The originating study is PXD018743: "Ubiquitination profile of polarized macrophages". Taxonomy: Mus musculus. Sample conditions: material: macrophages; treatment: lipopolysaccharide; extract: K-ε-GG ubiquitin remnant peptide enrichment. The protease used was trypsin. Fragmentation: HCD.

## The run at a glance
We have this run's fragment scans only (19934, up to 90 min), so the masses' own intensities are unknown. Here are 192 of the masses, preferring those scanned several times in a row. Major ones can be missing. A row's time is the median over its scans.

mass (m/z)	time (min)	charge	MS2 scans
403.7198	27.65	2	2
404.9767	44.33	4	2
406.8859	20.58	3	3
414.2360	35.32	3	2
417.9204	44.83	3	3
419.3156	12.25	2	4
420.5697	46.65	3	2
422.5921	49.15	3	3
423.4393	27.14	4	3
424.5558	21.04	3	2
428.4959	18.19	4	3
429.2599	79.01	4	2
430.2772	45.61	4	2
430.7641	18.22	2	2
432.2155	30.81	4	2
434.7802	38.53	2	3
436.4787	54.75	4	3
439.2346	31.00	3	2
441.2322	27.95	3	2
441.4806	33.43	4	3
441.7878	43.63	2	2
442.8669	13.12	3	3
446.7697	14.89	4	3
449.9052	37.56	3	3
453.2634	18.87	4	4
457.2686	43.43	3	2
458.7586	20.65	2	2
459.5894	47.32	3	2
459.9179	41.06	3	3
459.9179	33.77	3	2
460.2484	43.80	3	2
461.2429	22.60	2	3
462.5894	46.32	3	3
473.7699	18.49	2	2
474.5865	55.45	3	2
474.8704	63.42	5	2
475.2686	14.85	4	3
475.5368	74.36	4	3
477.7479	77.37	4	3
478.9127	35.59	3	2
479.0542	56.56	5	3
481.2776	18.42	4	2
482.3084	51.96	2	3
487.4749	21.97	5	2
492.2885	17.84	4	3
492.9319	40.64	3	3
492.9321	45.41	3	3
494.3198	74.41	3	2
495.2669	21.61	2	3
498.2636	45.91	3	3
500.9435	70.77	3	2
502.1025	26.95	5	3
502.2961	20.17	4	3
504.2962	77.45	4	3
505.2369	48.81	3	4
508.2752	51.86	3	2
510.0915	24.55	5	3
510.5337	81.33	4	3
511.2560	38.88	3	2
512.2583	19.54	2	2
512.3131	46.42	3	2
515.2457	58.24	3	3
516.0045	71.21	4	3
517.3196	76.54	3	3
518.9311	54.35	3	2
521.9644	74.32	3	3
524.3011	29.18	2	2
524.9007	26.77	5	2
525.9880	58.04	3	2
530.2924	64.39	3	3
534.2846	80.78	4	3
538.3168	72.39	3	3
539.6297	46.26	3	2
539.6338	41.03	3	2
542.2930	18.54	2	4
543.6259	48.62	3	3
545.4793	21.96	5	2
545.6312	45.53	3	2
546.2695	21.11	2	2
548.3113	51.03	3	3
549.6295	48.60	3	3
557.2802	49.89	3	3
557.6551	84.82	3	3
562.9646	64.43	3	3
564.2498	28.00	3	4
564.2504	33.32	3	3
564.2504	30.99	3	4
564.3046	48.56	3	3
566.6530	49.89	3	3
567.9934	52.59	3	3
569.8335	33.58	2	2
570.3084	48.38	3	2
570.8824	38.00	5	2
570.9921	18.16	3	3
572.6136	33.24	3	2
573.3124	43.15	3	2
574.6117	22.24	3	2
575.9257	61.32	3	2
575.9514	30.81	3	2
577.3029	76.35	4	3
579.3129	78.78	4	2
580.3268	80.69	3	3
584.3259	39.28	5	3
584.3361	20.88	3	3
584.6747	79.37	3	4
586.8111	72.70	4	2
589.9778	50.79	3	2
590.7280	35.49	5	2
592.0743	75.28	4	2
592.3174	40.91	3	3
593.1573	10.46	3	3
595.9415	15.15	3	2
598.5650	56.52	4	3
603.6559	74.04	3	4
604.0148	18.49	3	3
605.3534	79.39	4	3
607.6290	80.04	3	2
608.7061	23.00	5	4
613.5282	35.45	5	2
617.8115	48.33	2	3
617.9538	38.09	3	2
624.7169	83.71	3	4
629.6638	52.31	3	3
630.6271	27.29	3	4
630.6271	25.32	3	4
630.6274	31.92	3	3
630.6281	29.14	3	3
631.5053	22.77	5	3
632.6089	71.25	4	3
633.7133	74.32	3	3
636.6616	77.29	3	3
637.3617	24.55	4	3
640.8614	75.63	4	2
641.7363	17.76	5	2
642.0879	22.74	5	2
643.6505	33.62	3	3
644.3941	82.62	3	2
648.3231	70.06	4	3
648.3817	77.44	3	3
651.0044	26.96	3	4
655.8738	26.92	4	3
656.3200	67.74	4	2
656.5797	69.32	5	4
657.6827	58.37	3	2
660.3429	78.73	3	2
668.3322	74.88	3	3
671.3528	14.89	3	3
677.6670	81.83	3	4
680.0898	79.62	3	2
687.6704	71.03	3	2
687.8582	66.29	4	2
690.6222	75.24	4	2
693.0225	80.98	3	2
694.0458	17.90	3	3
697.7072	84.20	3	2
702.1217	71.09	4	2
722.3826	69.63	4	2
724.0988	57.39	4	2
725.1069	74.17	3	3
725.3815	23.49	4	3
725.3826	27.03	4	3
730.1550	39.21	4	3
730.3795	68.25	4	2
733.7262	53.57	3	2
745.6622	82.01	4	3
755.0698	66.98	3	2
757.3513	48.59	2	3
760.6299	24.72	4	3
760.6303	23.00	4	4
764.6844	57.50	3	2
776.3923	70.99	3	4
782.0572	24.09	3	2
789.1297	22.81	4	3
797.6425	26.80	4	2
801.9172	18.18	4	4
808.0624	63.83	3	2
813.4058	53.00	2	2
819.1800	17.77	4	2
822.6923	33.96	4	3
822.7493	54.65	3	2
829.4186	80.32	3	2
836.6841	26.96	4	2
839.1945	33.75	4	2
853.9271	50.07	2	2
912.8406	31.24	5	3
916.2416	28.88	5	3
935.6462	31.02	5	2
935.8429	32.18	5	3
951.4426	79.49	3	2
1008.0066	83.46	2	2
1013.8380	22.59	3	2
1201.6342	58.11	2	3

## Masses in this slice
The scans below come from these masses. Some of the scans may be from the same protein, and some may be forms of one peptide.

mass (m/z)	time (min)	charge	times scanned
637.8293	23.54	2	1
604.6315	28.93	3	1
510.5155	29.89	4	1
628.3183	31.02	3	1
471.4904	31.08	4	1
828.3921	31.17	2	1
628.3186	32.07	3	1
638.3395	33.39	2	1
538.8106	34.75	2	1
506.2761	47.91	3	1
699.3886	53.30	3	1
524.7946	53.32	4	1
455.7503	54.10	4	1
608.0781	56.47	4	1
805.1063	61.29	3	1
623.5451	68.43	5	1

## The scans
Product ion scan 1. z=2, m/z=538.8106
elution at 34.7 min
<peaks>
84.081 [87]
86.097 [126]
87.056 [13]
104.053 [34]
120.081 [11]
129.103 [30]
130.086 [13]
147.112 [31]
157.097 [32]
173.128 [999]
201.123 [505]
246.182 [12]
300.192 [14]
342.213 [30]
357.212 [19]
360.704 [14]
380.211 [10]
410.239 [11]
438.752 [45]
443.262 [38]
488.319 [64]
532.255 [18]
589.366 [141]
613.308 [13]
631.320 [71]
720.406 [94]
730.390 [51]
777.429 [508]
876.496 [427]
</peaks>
Interpretation: SIVGMTK(gg)VK
Confidence: 0.99
Next best: none
From: Sorting nexin-2 (Snx2, Q9CWK8)
Fragment assignments:
  147.112 y1
  246.182 y2
  488.319 y3
  589.366 y4
  720.406 y5
  360.704 y5^2+
  777.429 y6
  876.496 y7
  438.752 y7^2+
  201.123 b2
  300.192 b3
  357.212 b4
  129.103 y1-H2O
  130.086 y1-NH3
  380.211 y6-H2O^2+
  173.128 a2
  157.097 internal-VG
  342.213 internal-K(gg)V
  443.262 internal-TK(gg)V
  532.255 internal-GMTK(gg)
  84.081 K-NH3 immonium
  86.097 L/I immonium
  104.053 M immonium

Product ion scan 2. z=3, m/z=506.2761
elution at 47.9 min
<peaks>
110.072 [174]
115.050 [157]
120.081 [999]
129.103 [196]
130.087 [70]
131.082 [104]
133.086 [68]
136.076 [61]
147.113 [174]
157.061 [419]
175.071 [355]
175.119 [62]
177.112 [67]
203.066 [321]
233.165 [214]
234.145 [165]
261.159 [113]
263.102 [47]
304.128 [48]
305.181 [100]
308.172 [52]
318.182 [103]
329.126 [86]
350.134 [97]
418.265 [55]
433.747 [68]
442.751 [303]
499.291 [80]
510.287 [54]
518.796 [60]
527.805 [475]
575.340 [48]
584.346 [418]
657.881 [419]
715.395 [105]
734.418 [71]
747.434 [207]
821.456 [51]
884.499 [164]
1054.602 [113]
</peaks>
Interpretation: SDFLGLHSK(gg)LASK
Confidence: 0.99
Next best: none
From: Sorting nexin-2 (Snx2, Q9CWK8)
Fragment assignments:
  147.113 y1
  234.145 y2
  305.181 y3
  418.265 y4
  747.434 y6
  884.499 y7
  442.751 y7^2+
  499.291 y8^2+
  1054.602 y9
  527.805 y9^2+
  584.346 y10^2+
  657.881 y11^2+
  715.395 y12^2+
  203.066 b2
  350.134 b3
  129.103 y1-H2O
  130.087 y1-NH3
  433.747 y7-H2O^2+
  518.796 y9-H2O^2+
  575.340 y10-H2O^2+
  175.071 a2
  233.165 internal-FL-CO
  261.159 internal-FL
  263.102 internal-DF
  308.172 internal-GLH
  318.182 internal-FLG
  110.072 H immonium
  120.081 F immonium

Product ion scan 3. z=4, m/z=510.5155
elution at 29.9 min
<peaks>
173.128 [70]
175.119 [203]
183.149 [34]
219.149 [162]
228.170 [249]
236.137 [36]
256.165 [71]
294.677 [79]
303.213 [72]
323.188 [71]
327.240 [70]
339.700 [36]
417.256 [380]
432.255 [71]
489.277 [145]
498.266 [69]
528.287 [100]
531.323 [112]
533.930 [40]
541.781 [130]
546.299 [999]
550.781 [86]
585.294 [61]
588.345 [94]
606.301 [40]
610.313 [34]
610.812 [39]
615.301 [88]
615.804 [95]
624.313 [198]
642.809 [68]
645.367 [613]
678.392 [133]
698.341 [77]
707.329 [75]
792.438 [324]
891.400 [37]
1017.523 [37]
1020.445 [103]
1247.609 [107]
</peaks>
Interpretation: VKVGK(gg)EDSSSTEFVEKR
Confidence: 0.95
Next best: none
From: Sorting nexin-2 (Snx2, Q9CWK8)
Fragment assignments:
  175.119 y1
  303.213 y2
  432.255 y3
  531.323 y4
  678.392 y5
  339.700 y5^2+
  498.266 y8^2+
  541.781 y9^2+
  585.294 y10^2+
  642.809 y11^2+
  707.329 y12^2+
  228.170 b2
  327.240 b3

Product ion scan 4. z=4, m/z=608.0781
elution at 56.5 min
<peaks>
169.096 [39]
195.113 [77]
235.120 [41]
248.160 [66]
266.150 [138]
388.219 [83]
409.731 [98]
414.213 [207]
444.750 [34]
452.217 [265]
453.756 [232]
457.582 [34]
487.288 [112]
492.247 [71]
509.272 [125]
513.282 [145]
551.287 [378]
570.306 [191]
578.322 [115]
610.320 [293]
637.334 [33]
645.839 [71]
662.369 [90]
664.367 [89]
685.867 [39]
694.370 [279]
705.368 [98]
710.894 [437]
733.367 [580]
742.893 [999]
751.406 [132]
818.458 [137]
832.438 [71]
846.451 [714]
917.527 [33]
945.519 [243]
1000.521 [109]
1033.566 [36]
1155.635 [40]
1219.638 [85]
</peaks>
Interpretation: YLHVGYIVPPAPEK(gg)SIVGM(ox)TK
Confidence: 0.99
Next best: none
From: Sorting nexin-2 (Snx2, Q9CWK8)
Fragment assignments:
  248.160 y2
  452.217 y4
  551.287 y5
  664.367 y6
  751.406 y7
  1219.638 y10
  610.320 y10^2+
  645.839 y11^2+
  694.370 y12^2+
  742.893 y13^2+
  414.213 b3
  513.282 b4
  570.306 b5
  733.367 b6
  846.451 b7
  945.519 b8
  388.219 y4-CH4SO
  487.288 y5-CH4SO
  1155.635 y10-CH4SO
  578.322 y10-CH4SO^2+
  662.369 y12-CH4SO^2+
  710.894 y13-CH4SO^2+
  705.368 a6
  818.458 a7
  917.527 a8
  169.096 internal-PA
  195.113 internal-PP
  266.150 internal-PPA
  492.247 internal-PPAPE
  637.334 internal-PAPEK(gg)

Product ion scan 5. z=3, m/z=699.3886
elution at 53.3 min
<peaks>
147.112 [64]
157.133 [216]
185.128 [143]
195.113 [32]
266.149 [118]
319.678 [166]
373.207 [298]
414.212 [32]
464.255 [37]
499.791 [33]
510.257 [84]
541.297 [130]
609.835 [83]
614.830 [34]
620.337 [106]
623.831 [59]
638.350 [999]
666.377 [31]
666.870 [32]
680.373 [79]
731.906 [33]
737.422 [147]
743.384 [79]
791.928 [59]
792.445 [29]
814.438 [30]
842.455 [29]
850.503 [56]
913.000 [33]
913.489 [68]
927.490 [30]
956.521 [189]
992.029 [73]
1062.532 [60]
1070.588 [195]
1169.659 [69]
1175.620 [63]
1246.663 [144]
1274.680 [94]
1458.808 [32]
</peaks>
Interpretation: LASK(gg)YLHVGYIVPPAPEK
Confidence: 0.99
Next best: none
From: Sorting nexin-2 (Snx2, Q9CWK8)
Fragment assignments:
  147.112 y1
  373.207 y3
  541.297 y5
  638.350 y6
  319.678 y6^2+
  737.422 y7
  850.503 y8
  1070.588 y10
  1169.659 y11
  791.928 y14^2+
  913.000 y15^2+
  956.521 y16^2+
  992.029 y17^2+
  185.128 b2
  927.490 b7
  464.255 b7^2+
  1246.663 b10
  623.831 b10^2+
  680.373 b11^2+
  1458.808 b12
  620.337 y6-H2O
  614.830 b10-H2O^2+
  157.133 a2
  195.113 internal-PP
  266.149 internal-PPA
  414.212 internal-YLH

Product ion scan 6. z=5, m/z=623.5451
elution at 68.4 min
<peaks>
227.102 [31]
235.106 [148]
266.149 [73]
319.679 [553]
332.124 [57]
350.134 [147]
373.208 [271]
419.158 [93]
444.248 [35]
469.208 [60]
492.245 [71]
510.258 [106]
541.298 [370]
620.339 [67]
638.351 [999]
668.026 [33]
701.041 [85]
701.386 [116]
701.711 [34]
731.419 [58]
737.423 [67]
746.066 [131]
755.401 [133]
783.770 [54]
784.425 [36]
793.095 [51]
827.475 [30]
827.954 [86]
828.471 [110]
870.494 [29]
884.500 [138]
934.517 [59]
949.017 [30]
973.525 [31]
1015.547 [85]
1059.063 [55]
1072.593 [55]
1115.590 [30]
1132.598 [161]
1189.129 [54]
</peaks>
Against scan 5, this peptide measures about 1017.55 Da heavier. Shared peaks include that scan's y3, y5, y6, y6^2+ and y7. Moved by the same mass, divided by the ion's charge: scan 5's b11^2+ to 1189.129 (b21^2+ here).
Interpretation: FSDFLGLHSKLASKYLHVGYIVPPAPEK
Confidence: 0.90
Next best: none
From: Sorting nexin-2 (Snx2, Q9CWK8)
Fragment assignments:
  373.208 y3
  444.248 y4
  541.298 y5
  638.351 y6
  319.679 y6^2+
  737.423 y7
  235.106 b2
  350.134 b3
  701.041 b19^3+
  755.401 b20^3+
  1189.129 b21^2+
  793.095 b21^3+
  620.339 y6-H2O
  332.124 b3-H2O
  227.102 internal-PE
  266.149 internal-PPA
  492.245 internal-PPAPE

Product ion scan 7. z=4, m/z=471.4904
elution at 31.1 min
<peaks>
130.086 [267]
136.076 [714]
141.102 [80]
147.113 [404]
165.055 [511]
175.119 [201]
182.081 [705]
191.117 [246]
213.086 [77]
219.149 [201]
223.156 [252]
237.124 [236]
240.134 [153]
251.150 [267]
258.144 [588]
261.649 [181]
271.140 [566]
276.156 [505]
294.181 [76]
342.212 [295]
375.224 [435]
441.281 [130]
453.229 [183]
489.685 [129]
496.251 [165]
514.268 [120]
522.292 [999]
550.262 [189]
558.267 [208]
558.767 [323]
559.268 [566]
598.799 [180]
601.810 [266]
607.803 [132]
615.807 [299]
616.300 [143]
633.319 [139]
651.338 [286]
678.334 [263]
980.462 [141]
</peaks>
Compared with scan 3, this peptide measures about 156.10 Da lighter. Shifted by that mass, divided by the ion's charge: scan 3's y2 to 147.113 (y1 here), y3 to 276.156 (y2 here), y4 to 375.224 (y3 here), y5 to 522.292 (y4 here), y5^2+ to 261.649 (y4^2+ here).
Interpretation: VK(gg)VGKEDSSSTEFVEK
Confidence: 0.90
Next best: none
From: Sorting nexin-2 (Snx2, Q9CWK8)
Fragment assignments:
  147.113 y1
  276.156 y2
  375.224 y3
  522.292 y4
  261.649 y4^2+
  651.338 y5
  342.212 b2
  441.281 b3
  130.086 y1-NH3
  258.144 y2-H2O
  633.319 y5-H2O
  607.803 b11-H2O^2+

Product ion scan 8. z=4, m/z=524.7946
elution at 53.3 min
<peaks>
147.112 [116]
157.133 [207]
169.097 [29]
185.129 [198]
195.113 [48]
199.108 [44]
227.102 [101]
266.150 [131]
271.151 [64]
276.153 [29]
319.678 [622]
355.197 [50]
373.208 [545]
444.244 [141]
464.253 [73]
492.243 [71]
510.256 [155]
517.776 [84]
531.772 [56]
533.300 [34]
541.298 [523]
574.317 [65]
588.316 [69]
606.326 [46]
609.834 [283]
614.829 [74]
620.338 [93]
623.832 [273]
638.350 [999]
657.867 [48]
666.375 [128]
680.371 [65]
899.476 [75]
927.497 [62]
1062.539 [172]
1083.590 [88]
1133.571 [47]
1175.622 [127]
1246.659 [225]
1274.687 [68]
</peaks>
The same neutral mass as scan 5, at another charge and at about the same time. Shared peaks include scan 5's b10, b10^2+, b11^2+, y1, y3, y5, y6 and y6^2+.
Interpretation: LASK(gg)YLHVGYIVPPAPEK
Confidence: 0.99
Next best: none
From: Sorting nexin-2 (Snx2, Q9CWK8)
Fragment assignments:
  147.112 y1
  276.153 y2
  373.208 y3
  444.244 y4
  541.298 y5
  271.151 y5^2+
  638.350 y6
  319.678 y6^2+
  185.129 b2
  927.497 b7
  464.253 b7^2+
  1083.590 b9
  1246.659 b10
  623.832 b10^2+
  680.371 b11^2+
  355.197 y3-H2O
  620.338 y6-H2O
  533.300 b9-H2O^2+
  614.829 b10-H2O^2+
  157.133 a2
  169.097 internal-PA
  195.113 internal-PP
  199.108 internal-PE-CO
  227.102 internal-PE
  266.150 internal-PPA
  492.243 internal-PPAPE
  606.326 internal-SK(gg)YL

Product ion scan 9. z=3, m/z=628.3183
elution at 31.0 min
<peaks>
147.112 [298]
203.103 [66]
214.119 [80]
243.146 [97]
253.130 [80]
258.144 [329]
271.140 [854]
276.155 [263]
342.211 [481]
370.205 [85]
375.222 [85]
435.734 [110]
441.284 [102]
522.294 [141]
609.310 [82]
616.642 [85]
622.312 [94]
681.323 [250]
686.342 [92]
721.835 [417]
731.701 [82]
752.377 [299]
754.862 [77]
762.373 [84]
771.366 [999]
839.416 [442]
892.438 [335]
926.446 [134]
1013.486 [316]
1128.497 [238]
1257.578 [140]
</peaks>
The same neutral mass as scan 7, in a different charge state and at about the same time. Shared peaks include that scan's b2, b3, y1, y2, y3 and y4.
Interpretation: VK(gg)VGKEDSSSTEFVEK
Confidence: 0.99
Next best: none
From: Sorting nexin-2 (Snx2, Q9CWK8)
Fragment assignments:
  147.112 y1
  276.155 y2
  375.222 y3
  522.294 y4
  752.377 y6
  839.416 y7
  926.446 y8
  1013.486 y9
  1128.497 y10
  721.835 y13^2+
  771.366 y14^2+
  892.438 y15^2+
  342.211 b2
  441.284 b3
  435.734 b7^2+
  681.323 b12^2+
  754.862 b13^2+
  258.144 y2-H2O
  762.373 y14-H2O^2+
  622.312 p-H2O^3+

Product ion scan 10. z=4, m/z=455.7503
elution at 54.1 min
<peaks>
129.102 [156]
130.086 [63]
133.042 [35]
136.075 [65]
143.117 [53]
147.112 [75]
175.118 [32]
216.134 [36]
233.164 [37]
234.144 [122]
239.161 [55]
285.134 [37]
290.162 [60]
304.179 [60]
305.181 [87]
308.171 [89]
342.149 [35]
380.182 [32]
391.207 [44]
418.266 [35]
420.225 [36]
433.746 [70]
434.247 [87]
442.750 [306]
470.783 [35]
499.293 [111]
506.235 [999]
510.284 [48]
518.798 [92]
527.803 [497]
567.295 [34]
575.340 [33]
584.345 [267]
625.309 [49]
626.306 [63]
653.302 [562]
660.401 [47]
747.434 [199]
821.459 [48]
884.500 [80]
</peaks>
Against scan 2, this peptide measures about 303.17 Da heavier. The peaks in common include scan 2's y3, y4, y6, y7, y7^2+, y8^2+, y9^2+ and y10^2+. Shifted by that mass: that scan's b2 to 506.235 (b4 here), b3 to 653.302 (b5 here).
Interpretation: RFSDFLGLHSK(gg)LASK
Confidence: 0.99
Next best: none
From: Sorting nexin-2 (Snx2, Q9CWK8)
Fragment assignments:
  147.112 y1
  234.144 y2
  305.181 y3
  418.266 y4
  660.401 y5
  747.434 y6
  884.500 y7
  442.750 y7^2+
  499.293 y8^2+
  527.803 y9^2+
  584.345 y10^2+
  304.179 b2
  391.207 b3
  506.235 b4
  653.302 b5
  129.102 y1-H2O
  130.086 y1-NH3
  216.134 y2-H2O
  433.746 y7-H2O^2+
  518.798 y9-H2O^2+
  575.340 y10-H2O^2+
  625.309 a5
  308.171 internal-GLH

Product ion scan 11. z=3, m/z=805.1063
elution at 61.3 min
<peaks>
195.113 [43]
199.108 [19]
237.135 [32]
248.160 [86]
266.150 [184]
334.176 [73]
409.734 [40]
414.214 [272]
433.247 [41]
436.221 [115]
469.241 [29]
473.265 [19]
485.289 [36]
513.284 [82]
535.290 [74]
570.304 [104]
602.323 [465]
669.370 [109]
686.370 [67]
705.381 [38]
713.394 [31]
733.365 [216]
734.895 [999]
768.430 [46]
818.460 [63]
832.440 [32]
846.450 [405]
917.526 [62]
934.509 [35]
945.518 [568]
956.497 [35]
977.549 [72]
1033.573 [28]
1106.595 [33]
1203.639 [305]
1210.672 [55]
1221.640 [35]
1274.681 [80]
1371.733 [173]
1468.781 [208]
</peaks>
Compared with scan 4, this peptide measures about 15.99 Da lighter. The peaks in common include that scan's b3, b4, b5, b6, b7, b8 and y2. Shifted by that mass, divided by the ion's charge: that scan's y4 to 436.221, y5 to 535.290, y10 to 1203.639, y10^2+ to 602.323, y12^2+ to 686.370.
Interpretation: YLHVGYIVPPAPEK(gg)SIVGMTK
Confidence: 0.99
Next best: none
From: Sorting nexin-2 (Snx2, Q9CWK8)
Fragment assignments:
  248.160 y2
  436.221 y4
  535.290 y5
  977.549 y8
  1106.595 y9
  1203.639 y10
  602.323 y10^2+
  1274.681 y11
  1371.733 y12
  686.370 y12^2+
  1468.781 y13
  734.895 y13^2+
  414.214 b3
  513.284 b4
  570.304 b5
  733.365 b6
  846.450 b7
  945.518 b8
  473.265 b8^2+
  1210.672 b11
  485.289 a4
  818.460 a7
  917.526 a8
  195.113 internal-PP
  237.135 internal-HV
  266.150 internal-PPA
  334.176 internal-GYI
  433.247 internal-VGYI
  469.241 internal-PEK(gg)
  768.430 internal-PEK(gg)SIV

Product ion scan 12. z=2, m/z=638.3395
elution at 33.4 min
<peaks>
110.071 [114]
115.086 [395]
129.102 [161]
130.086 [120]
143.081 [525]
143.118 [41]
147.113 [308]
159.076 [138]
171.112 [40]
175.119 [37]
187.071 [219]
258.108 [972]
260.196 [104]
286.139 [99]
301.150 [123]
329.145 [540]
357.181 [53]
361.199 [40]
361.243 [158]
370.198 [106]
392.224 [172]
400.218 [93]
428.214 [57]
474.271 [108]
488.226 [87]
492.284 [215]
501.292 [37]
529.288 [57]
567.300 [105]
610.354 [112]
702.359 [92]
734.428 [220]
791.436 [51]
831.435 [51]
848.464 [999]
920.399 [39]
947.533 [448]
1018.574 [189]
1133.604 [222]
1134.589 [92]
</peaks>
Interpretation: AADAVNK(gg)MTIK
Confidence: 0.99
Next best: none
From: Sorting nexin-2 (Snx2, Q9CWK8)
Fragment assignments:
  147.113 y1
  260.196 y2
  361.243 y3
  492.284 y4
  734.428 y5
  848.464 y6
  947.533 y7
  474.271 y7^2+
  1018.574 y8
  1133.604 y9
  567.300 y9^2+
  143.081 b2
  258.108 b3
  329.145 b4
  428.214 b5
  129.102 y1-H2O
  130.086 y1-NH3
  831.435 y6-NH3
  115.086 a2
  301.150 a4
  400.218 a5
  143.118 internal-AV-CO
  159.076 internal-AD-CO
  171.112 internal-AV
  187.071 internal-AD
  286.139 internal-DAV
  488.226 internal-NK(gg)M

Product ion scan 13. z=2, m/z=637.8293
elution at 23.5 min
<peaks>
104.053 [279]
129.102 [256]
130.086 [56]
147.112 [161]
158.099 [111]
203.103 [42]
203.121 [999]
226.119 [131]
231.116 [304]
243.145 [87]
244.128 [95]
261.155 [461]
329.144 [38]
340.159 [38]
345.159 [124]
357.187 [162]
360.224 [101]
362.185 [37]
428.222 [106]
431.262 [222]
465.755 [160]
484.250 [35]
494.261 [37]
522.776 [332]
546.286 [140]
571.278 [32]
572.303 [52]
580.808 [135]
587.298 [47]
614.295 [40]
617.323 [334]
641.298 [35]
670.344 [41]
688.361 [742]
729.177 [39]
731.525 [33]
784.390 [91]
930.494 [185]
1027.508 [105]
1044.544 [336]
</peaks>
Interpretation: MVNK(gg)AADAVNK
Confidence: 0.99
Next best: none
From: Sorting nexin-2 (Snx2, Q9CWK8)
Fragment assignments:
  147.112 y1
  261.155 y2
  360.224 y3
  431.262 y4
  546.286 y5
  617.323 y6
  688.361 y7
  930.494 y8
  465.755 y8^2+
  1044.544 y9
  522.776 y9^2+
  572.303 y10^2+
  231.116 b2
  345.159 b3
  587.298 b4
  129.102 y1-H2O
  130.086 y1-NH3
  243.145 y2-H2O
  244.128 y2-NH3
  670.344 y7-H2O
  1027.508 y9-NH3
  641.298 b5-NH3
  203.121 a2
  329.144 internal-AADA
  357.187 internal-NK(gg)
  428.222 internal-NK(gg)A
  104.053 M immonium

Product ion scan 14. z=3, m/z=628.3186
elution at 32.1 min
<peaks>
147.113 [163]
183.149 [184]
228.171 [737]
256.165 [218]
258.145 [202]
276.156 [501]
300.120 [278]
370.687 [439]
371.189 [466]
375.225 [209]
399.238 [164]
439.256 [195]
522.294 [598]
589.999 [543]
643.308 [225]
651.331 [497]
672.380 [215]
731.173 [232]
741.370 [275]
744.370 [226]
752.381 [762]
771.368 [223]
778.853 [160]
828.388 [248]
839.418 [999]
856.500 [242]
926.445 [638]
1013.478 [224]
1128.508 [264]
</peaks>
The same precursor as scan 9. A modification may sit on another residue here, which would move the fragments between the two sites. Shared peaks include that scan's y2, y3, y4, y6, y7, y8, y9 and y10.
Interpretation: VKVGK(gg)EDSSSTEFVEK
Confidence: 0.95
Next best: VK(gg)VGKEDSSSTEFVEK 0.05
The fragments leave the site open.
From: Sorting nexin-2 (Snx2, Q9CWK8)
Fragment assignments (first sequence):
  147.113 y1
  276.156 y2
  375.225 y3
  522.294 y4
  651.331 y5
  752.381 y6
  839.418 y7
  926.445 y8
  1013.478 y9
  1128.508 y10
  778.853 y13^2+
  828.388 y14^2+
  228.171 b2
  258.145 y2-H2O
  399.238 internal-VGK(gg)

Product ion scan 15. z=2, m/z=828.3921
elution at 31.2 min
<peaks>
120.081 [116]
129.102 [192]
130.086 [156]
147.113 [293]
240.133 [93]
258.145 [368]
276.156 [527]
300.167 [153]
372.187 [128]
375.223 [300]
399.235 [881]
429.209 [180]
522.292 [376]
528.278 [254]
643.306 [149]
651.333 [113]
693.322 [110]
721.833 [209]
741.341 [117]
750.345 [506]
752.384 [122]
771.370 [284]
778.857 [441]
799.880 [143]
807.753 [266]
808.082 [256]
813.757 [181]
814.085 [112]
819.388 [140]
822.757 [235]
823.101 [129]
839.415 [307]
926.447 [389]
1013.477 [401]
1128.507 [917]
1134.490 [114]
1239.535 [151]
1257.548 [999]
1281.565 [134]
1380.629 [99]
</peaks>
Against scan 7, this peptide measures about 227.16 Da lighter. The peaks in common include that scan's y1, y2, y3, y4 and y5.
Interpretation: VGK(gg)EDSSSTEFVEK
Confidence: 0.99
Next best: none
From: Sorting nexin-2 (Snx2, Q9CWK8)
Fragment assignments:
  147.113 y1
  276.156 y2
  375.223 y3
  522.292 y4
  651.333 y5
  752.384 y6
  839.415 y7
  926.447 y8
  1013.477 y9
  1128.507 y10
  1257.548 y11
  750.345 y12^2+
  778.857 y13^2+
  399.235 b3
  528.278 b4
  643.306 b5
  1134.490 b10
  1281.565 b11
  1380.629 b12
  130.086 y1-NH3
  258.145 y2-H2O
  1239.535 y11-H2O
  741.341 y12-H2O^2+
  129.102 a2
  819.388 p-H2O^2+
  300.167 internal-GK(gg)
  372.187 internal-K(gg)E
  429.209 internal-GK(gg)E
  120.081 F immonium

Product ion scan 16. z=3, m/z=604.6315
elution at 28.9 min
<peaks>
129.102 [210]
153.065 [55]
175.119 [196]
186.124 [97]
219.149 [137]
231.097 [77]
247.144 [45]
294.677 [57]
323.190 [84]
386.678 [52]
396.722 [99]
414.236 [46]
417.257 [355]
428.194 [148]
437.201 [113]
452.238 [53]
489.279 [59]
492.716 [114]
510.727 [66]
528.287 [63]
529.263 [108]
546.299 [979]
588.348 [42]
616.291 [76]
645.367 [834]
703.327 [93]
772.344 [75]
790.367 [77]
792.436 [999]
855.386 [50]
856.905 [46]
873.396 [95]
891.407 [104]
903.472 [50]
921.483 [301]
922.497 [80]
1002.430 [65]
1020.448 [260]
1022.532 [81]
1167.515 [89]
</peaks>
Interpretation: VGKEDSSSTEFVEK(gg)R
Confidence: 0.99
Next best: none
From: Sorting nexin-2 (Snx2, Q9CWK8)
Fragment assignments:
  175.119 y1
  417.257 y2
  546.299 y3
  645.367 y4
  323.190 y4^2+
  792.436 y5
  396.722 y5^2+
  921.483 y6
  1022.532 y7
  856.905 y14^2+
  414.236 b4
  529.263 b5
  616.291 b6
  703.327 b7
  790.367 b8
  891.407 b9
  1020.448 b10
  510.727 b10^2+
  1167.515 b11
  528.287 y3-H2O
  903.472 y6-H2O
  452.238 y6-H2O^2+
  772.344 b8-H2O
  386.678 b8-H2O^2+
  873.396 b9-H2O
  437.201 b9-H2O^2+
  1002.430 b10-H2O
  129.102 a2
  186.124 internal-GK
  219.149 internal-FV-CO
  231.097 internal-TE
  247.144 internal-FV

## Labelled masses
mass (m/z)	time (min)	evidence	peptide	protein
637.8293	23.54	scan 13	MVNK(gg)AADAVNK	Snx2
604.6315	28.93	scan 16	VGKEDSSSTEFVEK(gg)R	Snx2
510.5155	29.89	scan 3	VKVGK(gg)EDSSSTEFVEKR	Snx2
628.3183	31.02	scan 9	VK(gg)VGKEDSSSTEFVEK	Snx2
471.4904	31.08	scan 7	VK(gg)VGKEDSSSTEFVEK	Snx2
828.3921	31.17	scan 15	VGK(gg)EDSSSTEFVEK	Snx2
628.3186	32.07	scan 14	VKVGK(gg)EDSSSTEFVEK (site uncertain)	Snx2
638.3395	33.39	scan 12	AADAVNK(gg)MTIK	Snx2
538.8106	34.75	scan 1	SIVGMTK(gg)VK	Snx2
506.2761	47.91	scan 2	SDFLGLHSK(gg)LASK	Snx2
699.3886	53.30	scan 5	LASK(gg)YLHVGYIVPPAPEK	Snx2
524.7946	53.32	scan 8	LASK(gg)YLHVGYIVPPAPEK	Snx2
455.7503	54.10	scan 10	RFSDFLGLHSK(gg)LASK	Snx2
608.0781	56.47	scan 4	YLHVGYIVPPAPEK(gg)SIVGM(ox)TK	Snx2
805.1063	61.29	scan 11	YLHVGYIVPPAPEK(gg)SIVGMTK	Snx2
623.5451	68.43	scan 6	FSDFLGLHSKLASKYLHVGYIVPPAPEK	Snx2

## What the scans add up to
- Scans 1, 2, 3, 4, 5, 6, 7, 8, 9, 10, 11, 12, 13, 14, 15 and 16: 12 peptides of Sorting nexin-2 (Snx2, Q9CWK8). These scans cover residues 183-235 and 284-298 of its 519 residues.